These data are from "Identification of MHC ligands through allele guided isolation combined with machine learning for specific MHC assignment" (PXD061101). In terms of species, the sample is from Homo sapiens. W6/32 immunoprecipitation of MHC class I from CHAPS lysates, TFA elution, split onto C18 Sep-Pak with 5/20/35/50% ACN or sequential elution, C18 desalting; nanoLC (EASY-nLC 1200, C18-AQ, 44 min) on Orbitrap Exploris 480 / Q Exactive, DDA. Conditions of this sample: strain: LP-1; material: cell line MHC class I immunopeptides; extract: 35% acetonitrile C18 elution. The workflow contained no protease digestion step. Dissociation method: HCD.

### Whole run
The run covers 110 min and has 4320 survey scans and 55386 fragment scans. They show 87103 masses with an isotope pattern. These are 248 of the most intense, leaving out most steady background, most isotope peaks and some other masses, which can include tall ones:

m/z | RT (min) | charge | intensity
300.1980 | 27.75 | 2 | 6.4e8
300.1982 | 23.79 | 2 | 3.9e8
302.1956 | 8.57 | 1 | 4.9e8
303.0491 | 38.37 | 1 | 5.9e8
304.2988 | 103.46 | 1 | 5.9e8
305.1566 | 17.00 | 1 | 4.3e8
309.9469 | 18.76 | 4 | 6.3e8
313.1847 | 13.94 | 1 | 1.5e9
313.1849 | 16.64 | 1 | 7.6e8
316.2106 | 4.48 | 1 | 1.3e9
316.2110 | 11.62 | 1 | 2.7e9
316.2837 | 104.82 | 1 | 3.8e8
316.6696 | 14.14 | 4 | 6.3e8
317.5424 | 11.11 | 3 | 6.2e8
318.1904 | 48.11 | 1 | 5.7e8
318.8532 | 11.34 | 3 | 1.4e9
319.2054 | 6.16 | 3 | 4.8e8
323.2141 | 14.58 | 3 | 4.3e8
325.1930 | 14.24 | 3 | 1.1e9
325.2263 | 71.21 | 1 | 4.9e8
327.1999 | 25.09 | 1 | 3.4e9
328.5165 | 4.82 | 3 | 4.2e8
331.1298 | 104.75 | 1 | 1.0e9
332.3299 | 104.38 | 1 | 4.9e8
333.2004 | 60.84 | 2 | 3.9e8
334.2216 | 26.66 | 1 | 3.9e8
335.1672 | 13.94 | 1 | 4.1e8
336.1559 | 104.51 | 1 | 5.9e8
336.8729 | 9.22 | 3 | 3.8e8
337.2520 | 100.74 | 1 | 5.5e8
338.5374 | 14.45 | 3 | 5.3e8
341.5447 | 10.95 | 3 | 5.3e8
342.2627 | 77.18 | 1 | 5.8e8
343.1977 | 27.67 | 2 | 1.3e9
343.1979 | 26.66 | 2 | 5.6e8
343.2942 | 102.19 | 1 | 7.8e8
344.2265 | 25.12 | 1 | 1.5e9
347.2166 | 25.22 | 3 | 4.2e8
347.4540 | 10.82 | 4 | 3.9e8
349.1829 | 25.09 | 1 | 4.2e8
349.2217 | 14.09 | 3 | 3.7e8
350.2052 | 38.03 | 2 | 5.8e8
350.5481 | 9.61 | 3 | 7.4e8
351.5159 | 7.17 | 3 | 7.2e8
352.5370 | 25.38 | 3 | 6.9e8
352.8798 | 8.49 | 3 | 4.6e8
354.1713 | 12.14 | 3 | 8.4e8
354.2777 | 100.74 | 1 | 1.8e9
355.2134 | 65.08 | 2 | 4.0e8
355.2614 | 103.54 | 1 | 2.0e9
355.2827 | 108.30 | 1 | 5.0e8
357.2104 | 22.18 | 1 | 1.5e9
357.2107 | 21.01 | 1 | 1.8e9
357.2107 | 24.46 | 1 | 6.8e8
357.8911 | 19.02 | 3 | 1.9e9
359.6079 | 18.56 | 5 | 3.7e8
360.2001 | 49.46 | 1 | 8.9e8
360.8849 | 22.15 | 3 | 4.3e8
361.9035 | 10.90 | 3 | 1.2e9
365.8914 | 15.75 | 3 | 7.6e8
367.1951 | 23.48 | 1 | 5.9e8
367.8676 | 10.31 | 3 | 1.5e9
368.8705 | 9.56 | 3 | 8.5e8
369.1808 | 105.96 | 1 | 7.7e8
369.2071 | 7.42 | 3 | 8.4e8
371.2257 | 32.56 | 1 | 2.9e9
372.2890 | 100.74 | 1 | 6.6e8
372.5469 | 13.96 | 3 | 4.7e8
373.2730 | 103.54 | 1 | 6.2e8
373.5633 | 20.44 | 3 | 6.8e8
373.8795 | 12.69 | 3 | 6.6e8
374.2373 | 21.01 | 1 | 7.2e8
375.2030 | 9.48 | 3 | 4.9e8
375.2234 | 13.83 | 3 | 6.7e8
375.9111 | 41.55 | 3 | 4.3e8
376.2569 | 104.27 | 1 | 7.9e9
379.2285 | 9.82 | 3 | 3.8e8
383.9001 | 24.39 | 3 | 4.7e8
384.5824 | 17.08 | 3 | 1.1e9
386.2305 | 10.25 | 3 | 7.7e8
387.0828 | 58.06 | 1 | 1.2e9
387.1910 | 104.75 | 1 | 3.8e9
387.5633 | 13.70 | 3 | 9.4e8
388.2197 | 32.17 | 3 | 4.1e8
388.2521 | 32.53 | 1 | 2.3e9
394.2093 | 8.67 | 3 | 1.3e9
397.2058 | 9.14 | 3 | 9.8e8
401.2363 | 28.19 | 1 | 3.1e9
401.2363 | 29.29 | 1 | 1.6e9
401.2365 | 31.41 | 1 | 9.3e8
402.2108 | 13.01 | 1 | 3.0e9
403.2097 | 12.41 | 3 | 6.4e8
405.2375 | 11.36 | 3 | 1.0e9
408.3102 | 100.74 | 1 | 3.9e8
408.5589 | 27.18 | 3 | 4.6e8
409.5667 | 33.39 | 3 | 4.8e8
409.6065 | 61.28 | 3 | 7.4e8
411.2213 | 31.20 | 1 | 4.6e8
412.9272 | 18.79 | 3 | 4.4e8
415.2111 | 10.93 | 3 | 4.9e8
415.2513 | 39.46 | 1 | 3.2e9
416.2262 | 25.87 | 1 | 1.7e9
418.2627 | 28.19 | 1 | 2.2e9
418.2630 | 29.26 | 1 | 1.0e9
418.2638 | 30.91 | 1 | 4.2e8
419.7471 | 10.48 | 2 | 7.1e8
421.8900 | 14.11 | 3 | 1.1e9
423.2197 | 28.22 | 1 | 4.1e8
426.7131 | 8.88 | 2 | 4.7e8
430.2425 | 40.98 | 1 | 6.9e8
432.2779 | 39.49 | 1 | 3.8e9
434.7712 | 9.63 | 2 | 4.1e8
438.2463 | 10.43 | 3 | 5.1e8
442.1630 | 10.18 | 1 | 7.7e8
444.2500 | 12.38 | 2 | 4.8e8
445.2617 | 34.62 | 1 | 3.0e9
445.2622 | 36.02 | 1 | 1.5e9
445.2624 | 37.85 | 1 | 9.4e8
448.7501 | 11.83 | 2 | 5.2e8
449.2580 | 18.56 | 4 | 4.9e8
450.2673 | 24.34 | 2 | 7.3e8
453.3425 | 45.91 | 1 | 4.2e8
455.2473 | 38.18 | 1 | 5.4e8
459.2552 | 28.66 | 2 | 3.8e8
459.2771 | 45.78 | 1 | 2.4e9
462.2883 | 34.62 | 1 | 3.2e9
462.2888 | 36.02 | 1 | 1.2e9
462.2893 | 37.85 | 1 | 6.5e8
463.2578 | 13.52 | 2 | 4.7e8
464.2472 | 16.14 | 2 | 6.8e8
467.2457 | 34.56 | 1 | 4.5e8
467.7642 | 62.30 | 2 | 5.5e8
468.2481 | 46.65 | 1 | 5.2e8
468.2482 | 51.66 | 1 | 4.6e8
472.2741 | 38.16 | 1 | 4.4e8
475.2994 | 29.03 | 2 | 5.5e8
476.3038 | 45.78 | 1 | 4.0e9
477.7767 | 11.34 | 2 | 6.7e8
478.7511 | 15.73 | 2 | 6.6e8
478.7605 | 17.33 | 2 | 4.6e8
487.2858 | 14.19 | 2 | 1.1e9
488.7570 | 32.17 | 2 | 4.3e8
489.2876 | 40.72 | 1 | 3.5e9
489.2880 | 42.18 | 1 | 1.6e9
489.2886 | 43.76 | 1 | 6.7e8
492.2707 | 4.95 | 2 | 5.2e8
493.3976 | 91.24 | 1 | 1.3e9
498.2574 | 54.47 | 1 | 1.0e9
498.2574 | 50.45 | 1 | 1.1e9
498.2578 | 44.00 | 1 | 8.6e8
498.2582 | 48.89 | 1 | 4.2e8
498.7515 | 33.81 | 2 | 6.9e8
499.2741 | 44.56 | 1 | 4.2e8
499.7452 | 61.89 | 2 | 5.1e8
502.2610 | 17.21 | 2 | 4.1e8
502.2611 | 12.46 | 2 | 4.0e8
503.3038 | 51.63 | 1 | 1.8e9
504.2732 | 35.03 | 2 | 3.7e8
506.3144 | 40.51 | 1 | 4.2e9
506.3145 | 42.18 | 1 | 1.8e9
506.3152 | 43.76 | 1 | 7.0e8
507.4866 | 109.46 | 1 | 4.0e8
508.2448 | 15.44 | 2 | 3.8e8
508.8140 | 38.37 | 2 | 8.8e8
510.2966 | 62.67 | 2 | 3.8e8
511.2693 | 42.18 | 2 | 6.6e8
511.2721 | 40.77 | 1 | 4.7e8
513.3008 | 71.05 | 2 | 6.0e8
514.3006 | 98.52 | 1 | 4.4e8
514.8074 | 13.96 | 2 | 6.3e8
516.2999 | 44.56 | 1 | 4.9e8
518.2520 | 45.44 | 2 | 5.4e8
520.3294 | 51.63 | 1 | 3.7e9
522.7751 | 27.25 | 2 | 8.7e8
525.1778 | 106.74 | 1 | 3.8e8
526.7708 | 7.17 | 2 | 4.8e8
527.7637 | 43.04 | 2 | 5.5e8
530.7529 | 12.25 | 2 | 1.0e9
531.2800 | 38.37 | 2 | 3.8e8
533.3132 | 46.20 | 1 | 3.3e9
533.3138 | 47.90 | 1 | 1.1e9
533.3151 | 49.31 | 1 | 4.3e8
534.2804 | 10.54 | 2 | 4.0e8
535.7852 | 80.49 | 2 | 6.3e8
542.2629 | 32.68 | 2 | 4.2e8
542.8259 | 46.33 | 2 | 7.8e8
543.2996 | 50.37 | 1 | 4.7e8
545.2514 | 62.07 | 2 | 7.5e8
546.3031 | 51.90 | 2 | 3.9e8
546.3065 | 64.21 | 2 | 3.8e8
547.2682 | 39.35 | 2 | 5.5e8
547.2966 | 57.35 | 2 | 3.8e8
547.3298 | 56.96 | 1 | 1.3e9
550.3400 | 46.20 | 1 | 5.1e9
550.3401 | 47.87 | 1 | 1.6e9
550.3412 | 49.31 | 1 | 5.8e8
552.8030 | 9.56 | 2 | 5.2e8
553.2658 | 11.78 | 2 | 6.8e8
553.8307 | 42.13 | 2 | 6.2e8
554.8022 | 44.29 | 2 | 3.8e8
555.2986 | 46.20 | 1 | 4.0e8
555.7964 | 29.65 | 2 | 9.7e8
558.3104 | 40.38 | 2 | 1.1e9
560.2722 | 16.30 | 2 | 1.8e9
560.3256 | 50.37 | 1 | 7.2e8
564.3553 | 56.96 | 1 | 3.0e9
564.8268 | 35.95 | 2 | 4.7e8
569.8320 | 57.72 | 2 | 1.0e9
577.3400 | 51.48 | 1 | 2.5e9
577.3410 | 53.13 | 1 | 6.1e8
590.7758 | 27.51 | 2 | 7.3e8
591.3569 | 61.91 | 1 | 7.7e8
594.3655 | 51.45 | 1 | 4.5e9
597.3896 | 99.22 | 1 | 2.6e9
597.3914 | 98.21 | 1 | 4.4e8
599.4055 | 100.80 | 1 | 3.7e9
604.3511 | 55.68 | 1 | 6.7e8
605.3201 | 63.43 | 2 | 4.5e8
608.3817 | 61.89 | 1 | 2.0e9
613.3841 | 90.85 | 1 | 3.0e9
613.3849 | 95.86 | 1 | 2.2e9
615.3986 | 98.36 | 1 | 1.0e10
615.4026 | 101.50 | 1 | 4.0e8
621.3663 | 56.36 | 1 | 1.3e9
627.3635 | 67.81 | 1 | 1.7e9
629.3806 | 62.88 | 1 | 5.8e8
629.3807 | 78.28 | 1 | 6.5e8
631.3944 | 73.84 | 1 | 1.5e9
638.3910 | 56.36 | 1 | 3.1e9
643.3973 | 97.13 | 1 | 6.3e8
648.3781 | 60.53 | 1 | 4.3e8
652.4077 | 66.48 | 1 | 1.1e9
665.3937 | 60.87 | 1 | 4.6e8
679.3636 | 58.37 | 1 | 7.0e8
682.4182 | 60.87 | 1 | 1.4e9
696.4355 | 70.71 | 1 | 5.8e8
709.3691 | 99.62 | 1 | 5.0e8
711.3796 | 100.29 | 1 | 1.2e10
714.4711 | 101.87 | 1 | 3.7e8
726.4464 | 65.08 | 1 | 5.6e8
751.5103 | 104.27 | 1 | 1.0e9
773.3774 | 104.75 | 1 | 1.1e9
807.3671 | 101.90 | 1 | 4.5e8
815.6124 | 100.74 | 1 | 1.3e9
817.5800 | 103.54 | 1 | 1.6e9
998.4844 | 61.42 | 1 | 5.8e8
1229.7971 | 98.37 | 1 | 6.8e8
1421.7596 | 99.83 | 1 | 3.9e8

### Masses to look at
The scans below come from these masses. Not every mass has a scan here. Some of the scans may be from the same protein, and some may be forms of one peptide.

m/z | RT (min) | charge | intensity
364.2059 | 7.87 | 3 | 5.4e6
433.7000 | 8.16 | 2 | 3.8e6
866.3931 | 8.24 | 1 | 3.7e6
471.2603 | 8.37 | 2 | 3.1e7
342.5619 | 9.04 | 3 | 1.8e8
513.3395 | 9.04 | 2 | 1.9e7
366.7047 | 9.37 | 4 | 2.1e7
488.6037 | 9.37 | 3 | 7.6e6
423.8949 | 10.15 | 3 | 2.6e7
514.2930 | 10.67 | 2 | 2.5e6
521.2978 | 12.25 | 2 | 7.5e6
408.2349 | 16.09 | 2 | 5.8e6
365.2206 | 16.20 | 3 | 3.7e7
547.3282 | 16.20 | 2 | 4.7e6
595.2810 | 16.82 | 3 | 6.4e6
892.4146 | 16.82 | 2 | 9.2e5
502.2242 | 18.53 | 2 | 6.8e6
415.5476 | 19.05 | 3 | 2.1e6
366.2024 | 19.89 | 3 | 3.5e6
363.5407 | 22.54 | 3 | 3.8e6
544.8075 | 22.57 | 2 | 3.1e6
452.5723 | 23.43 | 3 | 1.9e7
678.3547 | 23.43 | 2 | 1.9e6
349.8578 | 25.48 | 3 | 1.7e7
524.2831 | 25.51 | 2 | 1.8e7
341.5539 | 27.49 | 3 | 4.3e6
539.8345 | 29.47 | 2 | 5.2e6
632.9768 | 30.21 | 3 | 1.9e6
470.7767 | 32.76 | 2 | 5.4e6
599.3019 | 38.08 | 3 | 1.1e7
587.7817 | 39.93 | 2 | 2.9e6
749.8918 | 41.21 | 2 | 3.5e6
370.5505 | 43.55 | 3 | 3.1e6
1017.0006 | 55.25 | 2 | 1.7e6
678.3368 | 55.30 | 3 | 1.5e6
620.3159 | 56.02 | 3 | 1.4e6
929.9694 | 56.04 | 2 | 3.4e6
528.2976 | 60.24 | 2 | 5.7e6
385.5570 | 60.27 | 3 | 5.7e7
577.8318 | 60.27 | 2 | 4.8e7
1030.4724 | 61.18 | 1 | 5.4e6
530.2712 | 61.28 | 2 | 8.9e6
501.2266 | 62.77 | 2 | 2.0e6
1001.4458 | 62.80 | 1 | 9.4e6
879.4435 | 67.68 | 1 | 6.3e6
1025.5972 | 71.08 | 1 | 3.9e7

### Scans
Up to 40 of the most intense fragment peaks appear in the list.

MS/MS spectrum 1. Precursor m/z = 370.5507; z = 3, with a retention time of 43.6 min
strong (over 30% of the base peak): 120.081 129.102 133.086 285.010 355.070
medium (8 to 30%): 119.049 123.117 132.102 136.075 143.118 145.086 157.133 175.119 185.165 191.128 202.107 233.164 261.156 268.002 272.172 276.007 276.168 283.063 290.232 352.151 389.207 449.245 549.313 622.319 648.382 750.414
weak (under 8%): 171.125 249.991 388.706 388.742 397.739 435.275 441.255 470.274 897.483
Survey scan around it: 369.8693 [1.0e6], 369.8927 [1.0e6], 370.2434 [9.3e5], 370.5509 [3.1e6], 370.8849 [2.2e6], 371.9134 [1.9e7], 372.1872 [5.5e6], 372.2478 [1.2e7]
Match: VIFKDFVNK
Conf.: 0.99
From: E3 ubiquitin-protein ligase RNF213 (RNF213, Q63HN8)
Fragment ions: 261.16 is y(2), 622.32 is y(5), 897.48 is y(7), 449.25 is y(7)^2+, 750.41 is b(6), 129.10 is y(1)-H2O, 185.17 is a(2), 120.08 is immonium F

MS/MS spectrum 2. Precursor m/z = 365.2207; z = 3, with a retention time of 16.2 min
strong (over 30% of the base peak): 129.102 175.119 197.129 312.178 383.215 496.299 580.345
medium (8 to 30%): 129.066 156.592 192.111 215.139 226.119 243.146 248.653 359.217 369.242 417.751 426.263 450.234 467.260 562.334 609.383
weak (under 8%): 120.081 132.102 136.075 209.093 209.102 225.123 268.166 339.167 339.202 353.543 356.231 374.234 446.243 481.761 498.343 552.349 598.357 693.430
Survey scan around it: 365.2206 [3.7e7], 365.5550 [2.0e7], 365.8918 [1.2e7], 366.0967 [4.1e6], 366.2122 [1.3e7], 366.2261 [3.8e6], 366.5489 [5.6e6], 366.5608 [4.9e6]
Match: EINKLLAHR
Conf.: 0.99
From: Sestrin-2 (SESN2, P58004) (or a close relative)
Fragment ions: 175.12 is y(1), 312.18 is y(2), 156.59 is y(2)^2+, 383.22 is y(3), 192.11 is y(3)^2+, 496.30 is y(4), 248.65 is y(4)^2+, 609.38 is y(5), 369.24 is y(6)^2+, 426.26 is y(7)^2+, 598.36 is b(5), 417.75 is y(7)-NH3^2+, 225.12 is b(2)-H2O, 339.17 is b(3)-H2O, 467.26 is b(4)-H2O, 580.35 is b(5)-H2O, 693.43 is b(6)-H2O, 215.14 is a(2), 359.22 is precursor-H2O^3+, 209.10 is int(AH), 243.15 is int(NK), 356.23 is int(INK)

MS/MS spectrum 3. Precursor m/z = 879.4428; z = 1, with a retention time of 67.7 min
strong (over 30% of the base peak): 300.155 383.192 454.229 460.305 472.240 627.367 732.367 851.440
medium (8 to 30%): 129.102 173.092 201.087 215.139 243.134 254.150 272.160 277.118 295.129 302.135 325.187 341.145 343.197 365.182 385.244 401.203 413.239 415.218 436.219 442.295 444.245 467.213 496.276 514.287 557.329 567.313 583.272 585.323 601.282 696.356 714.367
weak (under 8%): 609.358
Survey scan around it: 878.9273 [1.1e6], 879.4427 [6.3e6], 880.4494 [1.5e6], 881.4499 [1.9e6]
Match: IEGLTAEF
Conf.: 0.99
From: Acidic leucine-rich nuclear phosphoprotein 32 family member B (ANP32B, Q92688)
Fragment ions: 295.13 is y(2), 467.21 is y(4), 243.13 is b(2), 300.16 is b(3), 413.24 is b(4), 514.29 is b(5), 585.32 is b(6), 714.37 is b(7), 277.12 is y(2)-H2O, 496.28 is b(5)-H2O, 567.31 is b(6)-H2O, 696.36 is b(7)-H2O, 215.14 is a(2), 272.16 is a(3), 385.24 is a(4), 557.33 is a(6), 302.14 is int(TAE), 343.20 is int(GLTA), 401.20 is int(EGLT), 415.22 is int(LTAE)

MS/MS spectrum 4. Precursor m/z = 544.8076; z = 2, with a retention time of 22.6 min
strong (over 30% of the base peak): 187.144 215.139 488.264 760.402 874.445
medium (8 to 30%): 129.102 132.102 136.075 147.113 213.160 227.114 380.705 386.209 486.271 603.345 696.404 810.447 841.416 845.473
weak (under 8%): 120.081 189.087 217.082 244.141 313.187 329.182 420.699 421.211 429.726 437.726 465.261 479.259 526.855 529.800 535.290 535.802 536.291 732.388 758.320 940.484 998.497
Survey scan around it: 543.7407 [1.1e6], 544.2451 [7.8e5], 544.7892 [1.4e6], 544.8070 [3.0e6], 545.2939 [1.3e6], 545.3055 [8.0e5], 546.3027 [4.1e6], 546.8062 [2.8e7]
Match: SRLEERSVL
Conf.: 0.99
From: Protein unc-45 homolog A (UNC45A, Q9H3U1)
Fragment ions: 132.10 is y(1), 603.35 is y(5), 732.39 is y(6), 845.47 is y(7), 244.14 is b(2), 486.27 is b(4), 386.21 is b(6)^2+, 429.73 is b(7)^2+, 479.26 is b(8)^2+, 213.16 is y(2)-H2O, 227.11 is b(2)-NH3, 841.42 is b(7)-NH3, 421.21 is b(7)-NH3^2+, 940.48 is b(8)-NH3, 535.80 is precursor-H2O^2+, 536.29 is precursor-NH3^2+

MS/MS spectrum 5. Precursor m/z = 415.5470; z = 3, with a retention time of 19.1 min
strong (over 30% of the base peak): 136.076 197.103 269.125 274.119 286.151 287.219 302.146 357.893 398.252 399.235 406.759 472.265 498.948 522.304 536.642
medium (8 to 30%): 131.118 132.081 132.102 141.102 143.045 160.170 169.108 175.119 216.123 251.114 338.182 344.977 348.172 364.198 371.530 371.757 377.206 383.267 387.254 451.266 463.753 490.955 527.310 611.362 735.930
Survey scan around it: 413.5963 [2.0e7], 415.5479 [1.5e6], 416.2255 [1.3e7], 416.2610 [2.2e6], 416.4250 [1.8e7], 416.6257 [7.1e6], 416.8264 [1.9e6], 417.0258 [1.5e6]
Match: DWQRHAIYR
Conf.: 0.99
From: E3 ubiquitin-protein ligase Itchy homolog (ITCH, Q96J02)
Fragment ions: 175.12 is y(1), 338.18 is y(2), 451.27 is y(3), 522.30 is y(4), 472.27 is y(7)^2+, 377.21 is y(8)^3+, 463.75 is y(7)-NH3^2+, 274.12 is a(2), 136.08 is immonium Y

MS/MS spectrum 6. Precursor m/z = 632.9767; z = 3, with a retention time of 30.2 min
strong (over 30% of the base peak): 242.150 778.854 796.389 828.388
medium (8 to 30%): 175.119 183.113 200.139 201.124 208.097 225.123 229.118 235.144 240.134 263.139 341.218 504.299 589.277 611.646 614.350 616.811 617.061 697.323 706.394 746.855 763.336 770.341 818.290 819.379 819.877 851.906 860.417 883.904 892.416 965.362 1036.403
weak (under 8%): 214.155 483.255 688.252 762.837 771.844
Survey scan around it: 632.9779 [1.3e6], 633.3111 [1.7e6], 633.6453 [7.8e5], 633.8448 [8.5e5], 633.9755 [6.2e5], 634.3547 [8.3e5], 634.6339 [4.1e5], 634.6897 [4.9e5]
Match: IQVYEGERAM[Oxidation]TKDNNL
Conf.: 0.90
From: Heat shock cognate 71 kDa protein (HSPA8, P11142) (or a close relative)
Fragment ions: 697.32 is y(12)^2+, 778.85 is y(13)^2+, 828.39 is y(14)^2+, 892.42 is y(15)^2+, 242.15 is b(2), 341.22 is b(3), 229.12 is y(2)-NH3, 746.86 is y(13)-CH4SO^2+, 770.34 is y(13)-NH3^2+, 796.39 is y(14)-CH4SO^2+, 819.88 is y(14)-NH3^2+, 860.42 is y(15)-CH4SO^2+, 883.90 is y(15)-NH3^2+, 225.12 is b(2)-NH3, 214.16 is a(2), 611.65 is precursor-CH4SO^3+, 235.14 is int(VY-CO), 263.14 is int(VY)

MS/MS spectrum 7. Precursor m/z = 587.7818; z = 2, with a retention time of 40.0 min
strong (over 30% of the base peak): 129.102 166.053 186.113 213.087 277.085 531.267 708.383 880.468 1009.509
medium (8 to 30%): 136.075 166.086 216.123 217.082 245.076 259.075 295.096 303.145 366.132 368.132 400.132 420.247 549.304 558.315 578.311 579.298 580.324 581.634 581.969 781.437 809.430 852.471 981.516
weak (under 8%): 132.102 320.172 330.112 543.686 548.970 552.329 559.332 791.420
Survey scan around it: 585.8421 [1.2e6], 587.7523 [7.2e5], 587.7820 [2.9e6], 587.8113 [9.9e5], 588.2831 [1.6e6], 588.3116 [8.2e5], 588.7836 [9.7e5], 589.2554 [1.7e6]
Match: YRFLQTAEM[Oxidation]
Conf.: 0.99
From: Nonsense-mediated mRNA decay factor SMG9 (SMG9, Q9H0W8)
Fragment ions: 166.05 is y(1), 295.10 is y(2), 366.13 is y(3), 320.17 is b(2), 580.32 is b(4), 708.38 is b(5), 809.43 is b(6), 880.47 is b(7), 1009.51 is b(8), 277.09 is y(2)-H2O, 303.15 is b(2)-NH3, 791.42 is b(6)-H2O, 552.33 is a(4), 781.44 is a(6), 852.47 is a(7), 981.52 is a(8), 136.08 is immonium Y

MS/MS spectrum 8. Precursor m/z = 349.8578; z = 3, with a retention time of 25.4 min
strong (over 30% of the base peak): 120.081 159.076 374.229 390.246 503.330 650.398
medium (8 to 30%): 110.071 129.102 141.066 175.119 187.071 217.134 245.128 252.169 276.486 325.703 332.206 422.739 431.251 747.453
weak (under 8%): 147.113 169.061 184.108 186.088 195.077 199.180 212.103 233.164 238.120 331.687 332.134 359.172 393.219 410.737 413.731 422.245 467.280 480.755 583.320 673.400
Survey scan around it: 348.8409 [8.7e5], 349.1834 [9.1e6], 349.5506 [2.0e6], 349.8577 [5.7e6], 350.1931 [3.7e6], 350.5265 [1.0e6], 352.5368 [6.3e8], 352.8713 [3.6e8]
Match: DANPFLSKR
Conf.: 0.99
From: Histone-lysine N-methyltransferase, H3 lysine-79 specific (DOT1L, Q8TEK3)
Fragment ions: 175.12 is y(1), 390.25 is y(3), 503.33 is y(4), 252.17 is y(4)^2+, 650.40 is y(5), 325.70 is y(5)^2+, 747.45 is y(6), 374.23 is y(6)^2+, 431.25 is y(7)^2+, 187.07 is b(2), 422.25 is y(7)-H2O^2+, 422.74 is y(7)-NH3^2+, 169.06 is b(2)-H2O, 159.08 is a(2), 184.11 is int(NP-CO), 186.09 is int(AN), 212.10 is int(NP), 217.13 is int(PF-CO), 245.13 is int(PF), 359.17 is int(NPF), 120.08 is immonium F

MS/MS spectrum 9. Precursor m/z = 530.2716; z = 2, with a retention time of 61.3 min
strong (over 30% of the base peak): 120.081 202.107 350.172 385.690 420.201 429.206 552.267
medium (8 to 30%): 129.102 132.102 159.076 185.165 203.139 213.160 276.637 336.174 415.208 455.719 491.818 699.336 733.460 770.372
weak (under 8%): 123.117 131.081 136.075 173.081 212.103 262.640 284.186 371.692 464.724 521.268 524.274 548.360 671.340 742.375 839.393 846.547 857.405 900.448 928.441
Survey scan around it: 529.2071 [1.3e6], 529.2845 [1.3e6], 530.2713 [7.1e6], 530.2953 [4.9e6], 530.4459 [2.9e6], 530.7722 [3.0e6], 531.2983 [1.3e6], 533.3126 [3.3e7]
Match: [Gln->pyro-Glu]-QRFHFASAL
Conf.: 0.99
From: Endoplasmic reticulum transmembrane helix translocase (ATP13A1, Q9HD20)
Fragment ions: 132.10 is y(1), 203.14 is y(2), 415.21 is b(3), 552.27 is b(4), 276.64 is b(4)^2+, 699.34 is b(5), 350.17 is b(5)^2+, 770.37 is b(6), 385.69 is b(6)^2+, 857.41 is b(7), 429.21 is b(7)^2+, 928.44 is b(8), 464.72 is b(8)^2+, 839.39 is b(7)-H2O, 420.20 is b(7)-H2O^2+, 455.72 is b(8)-H2O^2+, 524.27 is a(4), 671.34 is a(5), 742.38 is a(6), 900.45 is a(8), 521.27 is precursor-H2O^2+, 131.08 is int(AS-CO), 159.08 is int(AS), 120.08 is immonium F

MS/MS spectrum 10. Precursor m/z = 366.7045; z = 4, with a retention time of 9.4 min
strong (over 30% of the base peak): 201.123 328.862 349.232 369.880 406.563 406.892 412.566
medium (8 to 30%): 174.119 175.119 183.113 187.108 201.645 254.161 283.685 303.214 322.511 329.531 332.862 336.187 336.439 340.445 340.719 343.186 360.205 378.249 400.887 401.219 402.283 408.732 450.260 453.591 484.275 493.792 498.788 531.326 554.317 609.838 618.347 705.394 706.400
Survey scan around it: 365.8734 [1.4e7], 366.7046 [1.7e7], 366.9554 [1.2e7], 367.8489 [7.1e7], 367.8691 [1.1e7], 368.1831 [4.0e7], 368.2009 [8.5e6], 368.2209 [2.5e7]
Match: DLQYREKEVKR
Conf.: 0.99
From: E3 ubiquitin-protein ligase RNF213 (RNF213, Q63HN8)
Fragment ions: 175.12 is y(1), 303.21 is y(2), 402.28 is y(3), 201.65 is y(3)^2+, 531.33 is y(4), 554.32 is y(8)^2+, 369.88 is y(8)^3+, 618.35 is y(9)^2+, 412.57 is y(9)^3+, 450.26 is y(10)^3+, 609.84 is y(9)-NH3^2+, 201.12 is a(2)

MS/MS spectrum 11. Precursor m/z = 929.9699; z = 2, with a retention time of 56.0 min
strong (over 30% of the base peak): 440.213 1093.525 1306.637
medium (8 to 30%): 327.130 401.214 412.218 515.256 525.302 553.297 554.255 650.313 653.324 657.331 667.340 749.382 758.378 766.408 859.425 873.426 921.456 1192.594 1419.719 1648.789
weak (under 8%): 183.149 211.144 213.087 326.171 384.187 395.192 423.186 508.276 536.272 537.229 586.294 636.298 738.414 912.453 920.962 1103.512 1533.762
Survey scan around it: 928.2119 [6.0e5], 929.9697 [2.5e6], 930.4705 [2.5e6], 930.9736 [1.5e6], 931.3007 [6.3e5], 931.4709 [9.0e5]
Match: LPDNINVYATTAANPRE
Conf.: 0.99
From: Legumain (LGMN, Q99538)
Fragment ions: 401.21 is y(3), 515.26 is y(4), 586.29 is y(5), 657.33 is y(6), 758.38 is y(7), 859.43 is y(8), 1093.53 is y(10), 1192.59 is y(11), 1306.64 is y(12), 1419.72 is y(13), 1533.76 is y(14), 1648.79 is y(15), 873.43 is y(16)^2+, 211.14 is b(2), 326.17 is b(3), 440.21 is b(4), 553.30 is b(5), 667.34 is b(6), 766.41 is b(7), 384.19 is y(3)-NH3, 423.19 is b(4)-NH3, 536.27 is b(5)-NH3, 650.31 is b(6)-NH3, 749.38 is b(7)-NH3, 912.45 is b(8)-NH3, 183.15 is a(2), 412.22 is a(4), 525.30 is a(5), 738.41 is a(7), 920.96 is precursor-H2O^2+, 921.46 is precursor-NH3^2+, 213.09 is int(PD), 327.13 is int(PDN), 554.26 is int(PDNIN), 653.32 is int(PDNINV)

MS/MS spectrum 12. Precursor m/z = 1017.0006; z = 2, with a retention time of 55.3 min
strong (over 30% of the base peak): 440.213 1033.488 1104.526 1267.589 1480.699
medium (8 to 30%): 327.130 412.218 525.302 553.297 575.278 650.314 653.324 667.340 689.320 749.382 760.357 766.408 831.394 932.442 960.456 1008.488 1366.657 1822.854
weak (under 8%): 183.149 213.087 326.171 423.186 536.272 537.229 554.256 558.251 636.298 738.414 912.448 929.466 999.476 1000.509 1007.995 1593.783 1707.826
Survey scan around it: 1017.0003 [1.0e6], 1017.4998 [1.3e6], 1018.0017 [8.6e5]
Relative to scan 11, this peptide measures about 174.06 Da heavier. Shared peaks include that scan's b(3), b(4), b(5), b(6) and b(7). Shifted by that mass: scan 11's y(3) to 575.28 (y(5) here), y(4) to 689.32 (y(6) here), y(5) to 760.36 (y(7) here), y(6) to 831.39 (y(8) here), y(7) to 932.44 (y(9) here).
Match: LPDNINVYATTAANPRESS
Conf.: 0.99
From: Legumain (LGMN, Q99538)
Fragment ions: 575.28 is y(5), 689.32 is y(6), 760.36 is y(7), 831.39 is y(8), 932.44 is y(9), 1033.49 is y(10), 1104.53 is y(11), 1267.59 is y(12), 1366.66 is y(13), 1480.70 is y(14), 1593.78 is y(15), 1707.83 is y(16), 1822.85 is y(17), 960.46 is y(18)^2+, 326.17 is b(3), 440.21 is b(4), 553.30 is b(5), 667.34 is b(6), 766.41 is b(7), 929.47 is b(8), 1000.51 is b(9), 558.25 is y(5)-NH3, 423.19 is b(4)-NH3, 536.27 is b(5)-NH3, 650.31 is b(6)-NH3, 749.38 is b(7)-NH3, 912.45 is b(8)-NH3, 183.15 is a(2), 412.22 is a(4), 525.30 is a(5), 738.41 is a(7), 1008.00 is precursor-H2O^2+, 1008.49 is precursor-NH3^2+, 213.09 is int(PD), 327.13 is int(PDN), 554.26 is int(PDNIN), 653.32 is int(PDNINV)

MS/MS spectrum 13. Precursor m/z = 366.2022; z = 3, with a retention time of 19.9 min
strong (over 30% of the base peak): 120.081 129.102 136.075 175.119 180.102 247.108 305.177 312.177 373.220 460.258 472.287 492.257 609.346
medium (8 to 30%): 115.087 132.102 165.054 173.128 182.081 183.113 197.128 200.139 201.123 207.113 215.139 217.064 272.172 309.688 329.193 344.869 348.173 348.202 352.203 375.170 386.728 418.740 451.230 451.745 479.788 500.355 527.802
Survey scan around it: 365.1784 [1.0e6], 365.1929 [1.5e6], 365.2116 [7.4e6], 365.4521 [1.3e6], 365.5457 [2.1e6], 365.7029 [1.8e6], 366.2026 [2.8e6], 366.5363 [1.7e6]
Match: LM[Oxidation]NIHVTPR
Conf.: 0.99
From: 6-phosphofructo-2-kinase/fructose-2,6-bisphosphatase 4 (PFKFB4, Q16877) (or a close relative)
Fragment ions: 175.12 is y(1), 272.17 is y(2), 373.22 is y(3), 472.29 is y(4), 609.35 is y(5), 305.18 is y(5)^2+, 418.74 is y(7)^2+, 492.26 is y(8)^2+, 375.17 is b(3), 460.26 is y(8)-CH4SO^2+, 197.13 is b(2)-CH4SO, 344.87 is precursor-CH4SO^3+

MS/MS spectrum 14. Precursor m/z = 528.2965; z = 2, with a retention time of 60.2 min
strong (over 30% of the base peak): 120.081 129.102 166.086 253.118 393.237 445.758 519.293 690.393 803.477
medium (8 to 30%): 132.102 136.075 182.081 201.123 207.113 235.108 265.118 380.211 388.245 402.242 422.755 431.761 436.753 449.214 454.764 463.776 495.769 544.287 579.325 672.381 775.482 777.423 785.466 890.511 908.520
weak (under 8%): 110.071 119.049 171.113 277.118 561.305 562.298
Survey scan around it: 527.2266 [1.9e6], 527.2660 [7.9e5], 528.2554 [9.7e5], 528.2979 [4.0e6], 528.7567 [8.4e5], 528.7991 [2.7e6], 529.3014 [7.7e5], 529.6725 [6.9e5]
Match: EYRIKISF
Conf.: 0.99
From: Rho GDP-dissociation inhibitor 1 (ARHGDIA, P52565)
Fragment ions: 166.09 is y(1), 253.12 is y(2), 463.78 is y(7)^2+, 449.21 is b(3), 562.30 is b(4), 690.39 is b(5), 803.48 is b(6), 402.24 is b(6)^2+, 890.51 is b(7), 445.76 is b(7)^2+, 235.11 is y(2)-H2O, 544.29 is b(4)-H2O, 672.38 is b(5)-H2O, 785.47 is b(6)-H2O, 393.24 is b(6)-H2O^2+, 436.75 is b(7)-H2O^2+, 265.12 is a(2), 775.48 is a(6), 519.29 is precursor-H2O^2+, 201.12 is int(IS), 120.08 is immonium F, 136.08 is immonium Y

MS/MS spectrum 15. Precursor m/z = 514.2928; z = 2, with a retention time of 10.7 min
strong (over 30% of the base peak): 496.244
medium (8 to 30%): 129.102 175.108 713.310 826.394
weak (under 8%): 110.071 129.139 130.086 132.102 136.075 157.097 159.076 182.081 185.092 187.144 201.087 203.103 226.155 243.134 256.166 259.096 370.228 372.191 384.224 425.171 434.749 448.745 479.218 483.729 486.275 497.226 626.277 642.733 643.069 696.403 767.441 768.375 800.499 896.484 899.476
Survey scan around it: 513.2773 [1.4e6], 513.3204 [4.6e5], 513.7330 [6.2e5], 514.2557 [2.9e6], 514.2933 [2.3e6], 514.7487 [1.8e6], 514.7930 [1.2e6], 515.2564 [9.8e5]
Match: KPKGPTSAEL
Conf.: 0.99
From: Pseudouridylate synthase TRUB1 (TRUB1, Q8WWH5)
Fragment ions: 132.10 is y(1), 899.48 is y(9), 226.16 is b(2), 696.40 is b(7), 767.44 is b(8), 384.22 is b(8)^2+, 896.48 is b(9), 448.75 is b(9)^2+, 243.13 is y(2)-H2O

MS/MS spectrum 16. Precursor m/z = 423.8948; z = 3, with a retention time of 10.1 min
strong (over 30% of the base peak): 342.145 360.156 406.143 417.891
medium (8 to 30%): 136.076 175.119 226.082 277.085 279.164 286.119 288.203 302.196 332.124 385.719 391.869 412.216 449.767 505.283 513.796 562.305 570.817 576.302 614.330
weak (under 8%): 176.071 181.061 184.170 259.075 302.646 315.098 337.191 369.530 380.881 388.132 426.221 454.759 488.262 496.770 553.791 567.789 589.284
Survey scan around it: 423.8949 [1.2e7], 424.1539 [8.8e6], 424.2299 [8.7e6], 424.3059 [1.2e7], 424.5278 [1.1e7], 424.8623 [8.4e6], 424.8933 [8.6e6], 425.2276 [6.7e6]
Match: ENQKRYYLR
Conf.: 0.99
From: ATPase family AAA domain-containing protein 2 (ATAD2, Q6PL18)
Fragment ions: 175.12 is y(1), 288.20 is y(2), 614.33 is y(4), 385.72 is y(5)^2+, 449.77 is y(6)^2+, 513.80 is y(7)^2+, 570.82 is y(8)^2+, 380.88 is y(8)^3+, 505.28 is y(7)-NH3^2+, 562.31 is y(8)-NH3^2+, 226.08 is b(2)-H2O, 417.89 is precursor-H2O^3+, 136.08 is immonium Y

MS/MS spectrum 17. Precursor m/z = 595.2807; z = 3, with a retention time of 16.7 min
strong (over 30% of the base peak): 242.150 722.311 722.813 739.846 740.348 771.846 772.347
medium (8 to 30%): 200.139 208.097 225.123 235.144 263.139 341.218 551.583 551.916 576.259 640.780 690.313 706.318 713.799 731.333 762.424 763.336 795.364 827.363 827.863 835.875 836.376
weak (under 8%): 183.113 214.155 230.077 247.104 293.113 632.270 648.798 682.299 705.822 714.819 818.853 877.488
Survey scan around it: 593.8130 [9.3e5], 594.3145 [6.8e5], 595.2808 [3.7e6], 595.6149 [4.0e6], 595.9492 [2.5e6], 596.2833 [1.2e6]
Compared with scan 6, the neutral mass is about 113.09 Da lighter. The peaks in common include that scan's b(2) and b(3). Moved by the same mass, divided by the ion's charge: that scan's y(12)^2+ to 640.78 (y(11)^2+ here), y(13)^2+ to 722.31 (y(12)^2+ here), y(14)^2+ to 771.85 (y(13)^2+ here), y(15)^2+ to 835.88 (y(14)^2+ here).
Match: IQVYEGERAM[Oxidation]TKDNN
Conf.: 0.90
From: Heat shock cognate 71 kDa protein (HSPA8, P11142) (or a close relative)
Fragment ions: 247.10 is y(2), 576.26 is y(10)^2+, 640.78 is y(11)^2+, 722.31 is y(12)^2+, 771.85 is y(13)^2+, 835.88 is y(14)^2+, 242.15 is b(2), 341.22 is b(3), 230.08 is y(2)-NH3, 632.27 is y(11)-NH3^2+, 690.31 is y(12)-CH4SO^2+, 713.80 is y(12)-NH3^2+, 739.85 is y(13)-CH4SO^2+, 763.34 is y(13)-NH3^2+, 827.36 is y(14)-NH3^2+, 225.12 is b(2)-NH3, 214.16 is a(2), 235.14 is int(VY-CO), 263.14 is int(VY), 293.11 is int(YE), 722.81 is y(12)^2+ M+1, 740.35 is y(13)-CH4SO^2+ M+1, 772.35 is y(13)^2+ M+1, 827.86 is y(14)-NH3^2+ M+1, 836.38 is y(14)^2+ M+1

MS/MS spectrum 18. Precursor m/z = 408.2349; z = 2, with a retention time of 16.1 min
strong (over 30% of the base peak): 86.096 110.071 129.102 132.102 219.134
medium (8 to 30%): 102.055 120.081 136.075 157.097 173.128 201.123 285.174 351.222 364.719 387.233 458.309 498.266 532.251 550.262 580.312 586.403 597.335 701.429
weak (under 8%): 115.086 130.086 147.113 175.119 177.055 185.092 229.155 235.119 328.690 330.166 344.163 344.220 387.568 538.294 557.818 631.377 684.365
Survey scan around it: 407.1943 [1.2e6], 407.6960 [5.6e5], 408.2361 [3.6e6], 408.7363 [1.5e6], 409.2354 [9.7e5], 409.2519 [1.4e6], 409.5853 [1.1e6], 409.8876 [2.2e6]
Match: SPKQGVSL
Conf.: 0.98
From: E3 ubiquitin-protein ligase RNF213 (RNF213, Q63HN8)
Fragment ions: 132.10 is y(1), 219.13 is y(2), 631.38 is y(6), 364.72 is y(7)^2+, 185.09 is b(2), 498.27 is b(5), 597.34 is b(6), 684.37 is b(7), 201.12 is y(2)-H2O, 580.31 is b(6)-NH3, 157.10 is a(2), 86.10 is immonium L/I

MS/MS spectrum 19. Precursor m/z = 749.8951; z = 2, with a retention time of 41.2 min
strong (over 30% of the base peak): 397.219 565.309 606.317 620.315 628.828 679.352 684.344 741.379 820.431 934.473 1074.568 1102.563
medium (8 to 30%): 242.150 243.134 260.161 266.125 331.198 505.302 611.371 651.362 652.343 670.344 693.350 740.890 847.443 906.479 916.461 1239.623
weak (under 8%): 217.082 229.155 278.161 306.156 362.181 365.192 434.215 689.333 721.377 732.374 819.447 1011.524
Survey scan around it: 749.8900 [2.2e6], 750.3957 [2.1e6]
Match: [Gln->pyro-Glu]-QPRNSLPASPAHQL
Conf.: 0.99
From: Histone-lysine N-methyltransferase, H3 lysine-79 specific (DOT1L, Q8TEK3)
Fragment ions: 260.16 is y(2), 397.22 is y(3), 565.31 is y(5), 652.34 is y(6), 820.43 is y(8), 365.19 is b(3), 679.35 is b(6), 847.44 is b(8), 934.47 is b(9), 1102.56 is b(11), 1239.62 is b(12), 620.32 is b(12)^2+, 684.34 is b(13)^2+, 242.15 is y(2)-H2O, 243.13 is y(2)-NH3, 916.46 is b(9)-H2O, 651.36 is a(6), 819.45 is a(8), 906.48 is a(9), 1074.57 is a(11), 740.89 is precursor-H2O^2+, 741.38 is precursor-NH3^2+, 266.13 is int(HQ), 306.16 is int(PAH), 434.22 is int(PAHQ)

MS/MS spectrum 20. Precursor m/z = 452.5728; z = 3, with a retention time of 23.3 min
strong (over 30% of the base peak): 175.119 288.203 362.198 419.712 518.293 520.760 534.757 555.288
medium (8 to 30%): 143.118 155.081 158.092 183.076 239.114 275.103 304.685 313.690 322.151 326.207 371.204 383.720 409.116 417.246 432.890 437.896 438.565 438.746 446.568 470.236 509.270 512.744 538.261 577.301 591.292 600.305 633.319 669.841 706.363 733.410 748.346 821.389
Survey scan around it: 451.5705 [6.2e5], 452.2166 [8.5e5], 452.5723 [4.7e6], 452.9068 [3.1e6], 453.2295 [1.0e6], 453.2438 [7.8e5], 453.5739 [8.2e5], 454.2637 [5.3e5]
Match: [Gln->pyro-Glu]-QARLRDDTELR
Conf.: 0.99
From: Fumarylacetoacetase (FAH, P16930)
Fragment ions: 175.12 is y(1), 288.20 is y(2), 417.25 is y(3), 518.29 is y(4), 633.32 is y(5), 748.35 is y(6), 509.27 is y(8)^2+, 183.08 is b(2), 304.69 is b(5)^2+, 362.20 is b(6)^2+, 419.71 is b(7)^2+, 470.24 is b(8)^2+, 534.76 is b(9)^2+, 158.09 is y(1)-NH3, 322.15 is b(3)-NH3, 706.36 is b(6)-NH3, 821.39 is b(7)-NH3, 155.08 is a(2), 446.57 is precursor-H2O^3+

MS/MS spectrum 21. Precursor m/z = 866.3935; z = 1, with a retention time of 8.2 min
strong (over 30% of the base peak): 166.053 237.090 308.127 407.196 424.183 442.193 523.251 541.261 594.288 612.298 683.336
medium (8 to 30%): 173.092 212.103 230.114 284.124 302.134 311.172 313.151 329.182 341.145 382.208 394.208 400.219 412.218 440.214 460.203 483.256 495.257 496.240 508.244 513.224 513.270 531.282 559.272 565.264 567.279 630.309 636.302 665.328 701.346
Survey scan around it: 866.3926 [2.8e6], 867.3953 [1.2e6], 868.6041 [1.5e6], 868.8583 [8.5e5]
Match: ETAGTVAAM[Oxidation]
Conf.: 0.99
From: Pseudouridylate synthase TRUB1 (TRUB1, Q8WWH5)
Fragment ions: 166.05 is y(1), 237.09 is y(2), 308.13 is y(3), 407.20 is y(4), 508.24 is y(5), 565.26 is y(6), 636.30 is y(7), 302.13 is b(3), 460.20 is b(5), 559.27 is b(6), 630.31 is b(7), 701.35 is b(8), 173.09 is y(2)-CH4SO, 341.15 is b(4)-H2O, 442.19 is b(5)-H2O, 541.26 is b(6)-H2O, 612.30 is b(7)-H2O, 683.34 is b(8)-H2O, 212.10 is int(TAG-H2O), 230.11 is int(TAG), 329.18 is int(AGTV)

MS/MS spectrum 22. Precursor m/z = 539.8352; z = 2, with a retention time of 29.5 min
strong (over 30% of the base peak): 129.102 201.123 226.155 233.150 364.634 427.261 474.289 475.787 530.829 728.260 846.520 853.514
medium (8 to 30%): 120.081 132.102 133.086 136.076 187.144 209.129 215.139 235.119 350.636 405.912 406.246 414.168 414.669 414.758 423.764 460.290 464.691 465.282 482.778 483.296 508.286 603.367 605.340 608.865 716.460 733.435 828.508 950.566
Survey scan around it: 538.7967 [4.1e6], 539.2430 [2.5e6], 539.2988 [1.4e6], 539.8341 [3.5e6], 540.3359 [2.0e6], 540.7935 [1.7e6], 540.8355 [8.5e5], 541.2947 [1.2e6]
Match: KPHLEKLTL
Conf.: 0.99
From: Tubulin polyglutamylase complex subunit 2 (TPGS2, Q68CL5)
Fragment ions: 132.10 is y(1), 233.15 is y(2), 603.37 is y(5), 716.46 is y(6), 853.51 is y(7), 427.26 is y(7)^2+, 950.57 is y(8), 475.79 is y(8)^2+, 226.16 is b(2), 605.34 is b(5), 733.44 is b(6), 846.52 is b(7), 423.76 is b(7)^2+, 474.29 is b(8)^2+, 215.14 is y(2)-H2O, 209.13 is b(2)-NH3, 828.51 is b(7)-H2O, 414.76 is b(7)-H2O^2+, 465.28 is b(8)-H2O^2+, 530.83 is precursor-H2O^2+, 235.12 is int(PH), 508.29 is int(HLEK)

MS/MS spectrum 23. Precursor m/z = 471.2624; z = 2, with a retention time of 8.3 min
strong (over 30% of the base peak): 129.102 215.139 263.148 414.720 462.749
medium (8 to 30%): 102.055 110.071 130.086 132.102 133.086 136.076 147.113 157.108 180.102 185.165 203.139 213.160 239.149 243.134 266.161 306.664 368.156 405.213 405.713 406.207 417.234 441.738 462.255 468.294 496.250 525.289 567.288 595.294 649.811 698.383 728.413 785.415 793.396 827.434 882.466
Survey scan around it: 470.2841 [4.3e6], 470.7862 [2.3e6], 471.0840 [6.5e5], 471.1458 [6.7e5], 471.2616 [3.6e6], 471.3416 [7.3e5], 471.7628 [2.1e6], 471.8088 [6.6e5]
Match: RPRDSPTL
Conf.: 0.95
From: Endoplasmic reticulum transmembrane helix translocase (ATP13A1, Q9HD20)
Fragment ions: 132.10 is y(1), 417.23 is y(4), 785.42 is y(7), 525.29 is b(4), 263.15 is b(4)^2+, 306.66 is b(5)^2+, 405.71 is b(7)^2+, 215.14 is y(2)-H2O, 595.29 is b(5)-NH3, 793.40 is b(7)-NH3, 462.26 is precursor-H2O^2+, 462.75 is precursor-NH3^2+

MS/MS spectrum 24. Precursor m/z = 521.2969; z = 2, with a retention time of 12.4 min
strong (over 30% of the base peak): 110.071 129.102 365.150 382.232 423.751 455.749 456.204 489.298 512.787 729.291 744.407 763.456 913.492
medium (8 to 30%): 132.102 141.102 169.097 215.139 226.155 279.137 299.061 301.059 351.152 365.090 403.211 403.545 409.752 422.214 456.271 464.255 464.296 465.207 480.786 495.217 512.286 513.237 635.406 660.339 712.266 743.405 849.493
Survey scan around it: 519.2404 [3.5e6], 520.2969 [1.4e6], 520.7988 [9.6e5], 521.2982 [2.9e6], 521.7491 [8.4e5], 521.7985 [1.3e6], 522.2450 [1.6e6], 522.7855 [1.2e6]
Match: KPRPGVQM[Oxidation]L
Conf.: 0.99
From: Bromodomain and WD repeat-containing protein 1 (BRWD1, Q9NSI6)
Fragment ions: 132.10 is y(1), 279.14 is y(2), 660.34 is y(6), 913.49 is y(8), 226.16 is b(2), 763.46 is b(7), 382.23 is b(7)^2+, 455.75 is b(8)^2+, 215.14 is y(2)-CH4SO, 849.49 is y(8)-CH4SO, 489.30 is precursor-CH4SO^2+, 512.79 is precursor-NH3^2+

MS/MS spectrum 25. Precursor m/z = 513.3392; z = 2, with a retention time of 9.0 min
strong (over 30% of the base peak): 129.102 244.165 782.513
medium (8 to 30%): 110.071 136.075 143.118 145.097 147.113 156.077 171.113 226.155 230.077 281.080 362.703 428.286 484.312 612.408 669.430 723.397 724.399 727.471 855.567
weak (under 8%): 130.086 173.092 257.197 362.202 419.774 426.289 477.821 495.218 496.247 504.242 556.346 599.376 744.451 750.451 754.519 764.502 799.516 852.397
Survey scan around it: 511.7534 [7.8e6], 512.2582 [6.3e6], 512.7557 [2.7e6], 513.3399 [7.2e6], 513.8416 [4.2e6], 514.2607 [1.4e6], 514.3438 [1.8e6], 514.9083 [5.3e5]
Match: AVKKELIPK
Conf.: 0.99
From: Something about silencing protein 10 (UTP3, Q9NQZ2)
Fragment ions: 147.11 is y(1), 244.17 is y(2), 599.38 is y(5), 727.47 is y(6), 855.57 is y(7), 428.29 is y(7)^2+, 477.82 is y(8)^2+, 171.11 is b(2), 556.35 is b(5), 669.43 is b(6), 782.51 is b(7), 129.10 is y(1)-H2O, 130.09 is y(1)-NH3, 226.16 is y(2)-H2O, 419.77 is y(7)-NH3^2+, 764.50 is b(7)-H2O, 143.12 is a(2), 754.52 is a(7), 257.20 is int(KK), 484.31 is int(KELI)

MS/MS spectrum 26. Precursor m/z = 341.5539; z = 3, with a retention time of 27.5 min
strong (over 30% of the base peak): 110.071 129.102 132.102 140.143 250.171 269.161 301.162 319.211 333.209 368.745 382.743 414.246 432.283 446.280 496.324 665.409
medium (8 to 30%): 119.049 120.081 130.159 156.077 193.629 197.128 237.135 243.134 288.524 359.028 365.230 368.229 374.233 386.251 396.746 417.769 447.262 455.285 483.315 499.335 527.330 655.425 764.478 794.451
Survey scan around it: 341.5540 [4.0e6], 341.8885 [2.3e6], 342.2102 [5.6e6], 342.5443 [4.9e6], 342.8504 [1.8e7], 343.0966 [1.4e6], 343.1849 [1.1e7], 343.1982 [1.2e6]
Match: GSRLIKVHL
Conf.: 0.98
From: Small ribosomal subunit protein eS7 (RPS7, P62081)
Fragment ions: 132.10 is y(1), 269.16 is y(2), 368.23 is y(3), 496.32 is y(4), 483.32 is y(8)^2+, 301.16 is b(3), 414.25 is b(4), 527.33 is b(5), 655.43 is b(6), 446.28 is b(8)^2+, 319.21 is b(6)-H2O^2+, 368.75 is b(7)-H2O^2+, 386.25 is a(4), 499.34 is a(5), 237.14 is int(VH), 365.23 is int(KVH), 110.07 is immonium H

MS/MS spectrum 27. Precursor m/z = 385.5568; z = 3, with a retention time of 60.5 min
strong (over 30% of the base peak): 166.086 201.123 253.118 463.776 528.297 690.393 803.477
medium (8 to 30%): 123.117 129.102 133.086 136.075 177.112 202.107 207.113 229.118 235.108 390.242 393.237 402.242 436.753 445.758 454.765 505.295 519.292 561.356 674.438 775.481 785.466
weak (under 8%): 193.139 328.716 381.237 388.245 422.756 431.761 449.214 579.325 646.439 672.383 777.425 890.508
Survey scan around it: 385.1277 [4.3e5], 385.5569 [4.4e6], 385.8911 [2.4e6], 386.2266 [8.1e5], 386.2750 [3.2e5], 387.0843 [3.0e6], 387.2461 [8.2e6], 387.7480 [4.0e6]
Compared with scan 14, the neutral mass is about 99.07 Da heavier. Recurring here: scan 14's y(1), y(2) and y(7)^2+.
Match: VEYRIKISF
Conf.: 0.99
From: Rho GDP-dissociation inhibitor 1 (ARHGDIA, P52565)
Fragment ions: 166.09 is y(1), 253.12 is y(2), 463.78 is y(7)^2+, 528.30 is y(8)^2+, 229.12 is b(2), 235.11 is y(2)-H2O, 519.29 is y(8)-H2O^2+, 201.12 is a(2), 449.21 is int(EYR), 136.08 is immonium Y

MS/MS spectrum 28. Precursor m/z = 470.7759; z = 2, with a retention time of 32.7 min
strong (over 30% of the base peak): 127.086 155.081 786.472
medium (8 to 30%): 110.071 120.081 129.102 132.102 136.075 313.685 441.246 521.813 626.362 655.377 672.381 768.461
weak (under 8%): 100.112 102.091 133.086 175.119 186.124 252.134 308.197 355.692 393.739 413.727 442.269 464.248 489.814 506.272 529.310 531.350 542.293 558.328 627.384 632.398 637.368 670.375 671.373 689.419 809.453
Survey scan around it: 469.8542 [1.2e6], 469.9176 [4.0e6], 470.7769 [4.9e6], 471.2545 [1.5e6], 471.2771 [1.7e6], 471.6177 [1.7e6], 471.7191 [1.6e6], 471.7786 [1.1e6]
Match: GPPGTGKTLL
Conf.: 0.60
Not ruled out: GPPGTGKTLI (0.40)
These differ only by I and L, which have the same mass.
From: 26S proteasome regulatory subunit 8 (PSMC5, P62195) (or a close relative)
Fragment ions under the best match: 132.10 is y(1), 531.35 is y(5), 632.40 is y(6), 689.42 is y(7), 786.47 is y(8), 393.74 is y(8)^2+, 442.27 is y(9)^2+, 155.08 is b(2), 252.13 is b(3), 809.45 is b(9), 768.46 is y(8)-H2O, 127.09 is a(2), 186.12 is int(GK), 441.25 is int(PGTGK), 542.29 is int(PGTGKT)

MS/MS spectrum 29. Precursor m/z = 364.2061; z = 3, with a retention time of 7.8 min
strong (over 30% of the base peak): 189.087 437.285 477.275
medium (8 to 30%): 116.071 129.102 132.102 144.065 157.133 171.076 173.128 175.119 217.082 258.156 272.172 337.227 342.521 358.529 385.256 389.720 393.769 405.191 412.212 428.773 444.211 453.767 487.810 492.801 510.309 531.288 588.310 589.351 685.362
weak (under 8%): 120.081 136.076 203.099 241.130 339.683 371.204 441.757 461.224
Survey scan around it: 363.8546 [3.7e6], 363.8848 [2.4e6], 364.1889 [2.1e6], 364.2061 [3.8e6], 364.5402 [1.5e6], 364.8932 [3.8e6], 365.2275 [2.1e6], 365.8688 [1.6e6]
Match: HARHGFLPR
Conf.: 0.99
From: Myelin basic protein (MBP, P02686)
Fragment ions: 175.12 is y(1), 272.17 is y(2), 385.26 is y(3), 589.35 is y(5), 441.76 is y(7)^2+, 477.28 is y(8)^2+, 358.53 is precursor-NH3^3+, 120.08 is immonium F

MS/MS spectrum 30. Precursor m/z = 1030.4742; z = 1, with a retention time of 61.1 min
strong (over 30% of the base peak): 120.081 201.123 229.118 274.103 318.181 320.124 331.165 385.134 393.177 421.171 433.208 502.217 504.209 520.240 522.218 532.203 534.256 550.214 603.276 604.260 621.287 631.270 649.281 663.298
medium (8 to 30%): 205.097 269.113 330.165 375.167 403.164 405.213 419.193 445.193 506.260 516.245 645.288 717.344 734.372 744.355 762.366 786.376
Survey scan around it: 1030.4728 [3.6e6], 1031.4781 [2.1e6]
Match: VETDGFISY
Conf.: 0.99
From: Ribonuclease P protein subunit p29 (POP4, O95707)
Fragment ions: 269.11 is y(2), 229.12 is b(2), 330.17 is b(3), 445.19 is b(4), 502.22 is b(5), 649.28 is b(6), 762.37 is b(7), 631.27 is b(6)-H2O, 744.36 is b(7)-H2O, 201.12 is a(2), 621.29 is a(6), 734.37 is a(7), 274.10 is int(TDG), 318.18 is int(GFI), 320.12 is int(DGF), 405.21 is int(GFIS), 421.17 is int(TDGF), 433.21 is int(DGFI), 120.08 is immonium F

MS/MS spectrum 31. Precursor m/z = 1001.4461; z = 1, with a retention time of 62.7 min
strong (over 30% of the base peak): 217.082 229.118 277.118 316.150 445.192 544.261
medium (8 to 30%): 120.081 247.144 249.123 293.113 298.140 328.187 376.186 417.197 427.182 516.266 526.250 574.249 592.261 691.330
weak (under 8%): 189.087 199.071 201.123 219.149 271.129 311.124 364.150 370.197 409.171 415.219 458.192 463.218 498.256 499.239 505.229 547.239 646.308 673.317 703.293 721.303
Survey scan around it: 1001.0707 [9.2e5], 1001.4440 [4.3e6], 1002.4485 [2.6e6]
Match: SEVEVFEY
Conf.: 0.99
From: Membrane cofactor protein (CD46, P15529)
Fragment ions: 311.12 is y(2), 458.19 is y(3), 217.08 is b(2), 316.15 is b(3), 445.19 is b(4), 544.26 is b(5), 691.33 is b(6), 293.11 is y(2)-H2O, 427.18 is b(4)-H2O, 526.25 is b(5)-H2O, 673.32 is b(6)-H2O, 189.09 is a(2), 417.20 is a(4), 516.27 is a(5), 201.12 is int(EV-CO), 219.15 is int(VF-CO), 229.12 is int(EV), 247.14 is int(VF), 249.12 is int(FE-CO), 277.12 is int(FE), 328.19 is int(VEV), 376.19 is int(EVF), 505.23 is int(EVFE), 120.08 is immonium F

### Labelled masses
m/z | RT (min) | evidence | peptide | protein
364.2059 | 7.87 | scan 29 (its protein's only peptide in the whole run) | HARHGFLPR | MBP (rests on one peptide)
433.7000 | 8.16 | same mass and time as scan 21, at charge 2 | ETAGTVAAM[Oxidation] | TRUB1
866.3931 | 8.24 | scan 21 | ETAGTVAAM[Oxidation] | TRUB1
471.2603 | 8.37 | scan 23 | RPRDSPTL | ATP13A1
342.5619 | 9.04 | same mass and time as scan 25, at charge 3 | AVKKELIPK | UTP3
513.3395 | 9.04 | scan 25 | AVKKELIPK | UTP3
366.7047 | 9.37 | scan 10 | DLQYREKEVKR | RNF213
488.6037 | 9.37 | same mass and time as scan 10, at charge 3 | DLQYREKEVKR | RNF213
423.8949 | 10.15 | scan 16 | ENQKRYYLR | ATAD2
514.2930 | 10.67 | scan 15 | KPKGPTSAEL | TRUB1
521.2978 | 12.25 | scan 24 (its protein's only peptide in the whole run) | KPRPGVQM[Oxidation]L | BRWD1 (rests on one peptide)
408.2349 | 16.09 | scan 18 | SPKQGVSL | RNF213
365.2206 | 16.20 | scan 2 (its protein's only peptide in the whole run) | EINKLLAHR | SESN2 (or a close relative) (rests on one peptide)
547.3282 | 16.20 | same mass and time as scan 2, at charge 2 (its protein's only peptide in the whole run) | EINKLLAHR | SESN2 (or a close relative) (rests on one peptide)
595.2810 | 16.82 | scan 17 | IQVYEGERAM[Oxidation]TKDNN | HSPA8 (or a close relative)
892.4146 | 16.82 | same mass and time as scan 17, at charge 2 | IQVYEGERAM[Oxidation]TKDNN | HSPA8 (or a close relative)
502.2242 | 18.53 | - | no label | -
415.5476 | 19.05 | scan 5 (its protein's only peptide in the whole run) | DWQRHAIYR | ITCH (rests on one peptide)
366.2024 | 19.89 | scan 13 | LM[Oxidation]NIHVTPR | PFKFB4 (or a close relative)
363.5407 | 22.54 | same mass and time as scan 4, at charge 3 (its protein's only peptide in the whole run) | SRLEERSVL | UNC45A (rests on one peptide)
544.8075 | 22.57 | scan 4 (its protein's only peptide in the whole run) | SRLEERSVL | UNC45A (rests on one peptide)
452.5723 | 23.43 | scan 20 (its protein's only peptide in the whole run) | [Gln->pyro-Glu]-QARLRDDTELR | FAH (rests on one peptide)
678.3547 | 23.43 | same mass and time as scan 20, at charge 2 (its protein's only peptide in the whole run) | [Gln->pyro-Glu]-QARLRDDTELR | FAH (rests on one peptide)
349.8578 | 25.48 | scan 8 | DANPFLSKR | DOT1L
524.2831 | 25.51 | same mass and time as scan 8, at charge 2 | DANPFLSKR | DOT1L
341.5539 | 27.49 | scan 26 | GSRLIKVHL | RPS7
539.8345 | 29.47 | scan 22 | KPHLEKLTL | TPGS2
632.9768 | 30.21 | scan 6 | IQVYEGERAM[Oxidation]TKDNNL | HSPA8 (or a close relative)
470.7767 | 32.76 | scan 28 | GPPGTGKTLL (I or L uncertain) | PSMC5 (or a close relative)
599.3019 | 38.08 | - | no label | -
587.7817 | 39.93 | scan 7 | YRFLQTAEM[Oxidation] | SMG9
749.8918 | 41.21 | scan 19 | [Gln->pyro-Glu]-QPRNSLPASPAHQL | DOT1L
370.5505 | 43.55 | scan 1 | VIFKDFVNK | RNF213
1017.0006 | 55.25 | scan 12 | LPDNINVYATTAANPRESS | LGMN
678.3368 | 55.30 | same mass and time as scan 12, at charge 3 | LPDNINVYATTAANPRESS | LGMN
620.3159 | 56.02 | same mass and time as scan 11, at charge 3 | LPDNINVYATTAANPRE | LGMN
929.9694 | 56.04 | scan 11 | LPDNINVYATTAANPRE | LGMN
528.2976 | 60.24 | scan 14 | EYRIKISF | ARHGDIA
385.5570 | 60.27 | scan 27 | VEYRIKISF | ARHGDIA
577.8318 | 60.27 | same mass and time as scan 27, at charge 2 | VEYRIKISF | ARHGDIA
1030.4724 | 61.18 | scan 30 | VETDGFISY | POP4
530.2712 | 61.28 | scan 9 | [Gln->pyro-Glu]-QRFHFASAL | ATP13A1
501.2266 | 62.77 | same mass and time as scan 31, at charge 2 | SEVEVFEY | CD46
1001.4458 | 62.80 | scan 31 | SEVEVFEY | CD46
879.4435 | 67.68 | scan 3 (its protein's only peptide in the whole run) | IEGLTAEF | ANP32B (rests on one peptide)
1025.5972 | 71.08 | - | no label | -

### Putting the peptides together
- Scans 1, 10 and 18: 3 peptides of E3 ubiquitin-protein ligase RNF213 (RNF213, Q63HN8). These scans cover residues 578-588, 1305-1313 and 1644-1651 of its 5207 residues.
- Scans 6 and 17: 2 peptides of Heat shock cognate 71 kDa protein (HSPA8, P11142). These scans cover residues 440-455 of its 646 residues. Each could also come from a close relative.
- Scans 8 and 19: 2 peptides of Histone-lysine N-methyltransferase, H3 lysine-79 specific (DOT1L, Q8TEK3). These scans cover residues 993-1006 and 1363-1371 of its 1537 residues.
- Scans 9 and 23: 2 peptides of Endoplasmic reticulum transmembrane helix translocase (ATP13A1, Q9HD20). These scans cover residues 622-630 and 895-902 of its 1204 residues.
- Scans 11 and 12: 2 peptides of Legumain (LGMN, Q99538). These scans cover residues 198-216 of its 433 residues.
- Scans 14 and 27: 2 peptides of Rho GDP-dissociation inhibitor 1 (ARHGDIA, P52565). These scans cover residues 108-116 of its 204 residues.
- Scans 15 and 21: 2 peptides of Pseudouridylate synthase TRUB1 (TRUB1, Q8WWH5). These scans cover residues 23-31 and 76-85 of its 349 residues.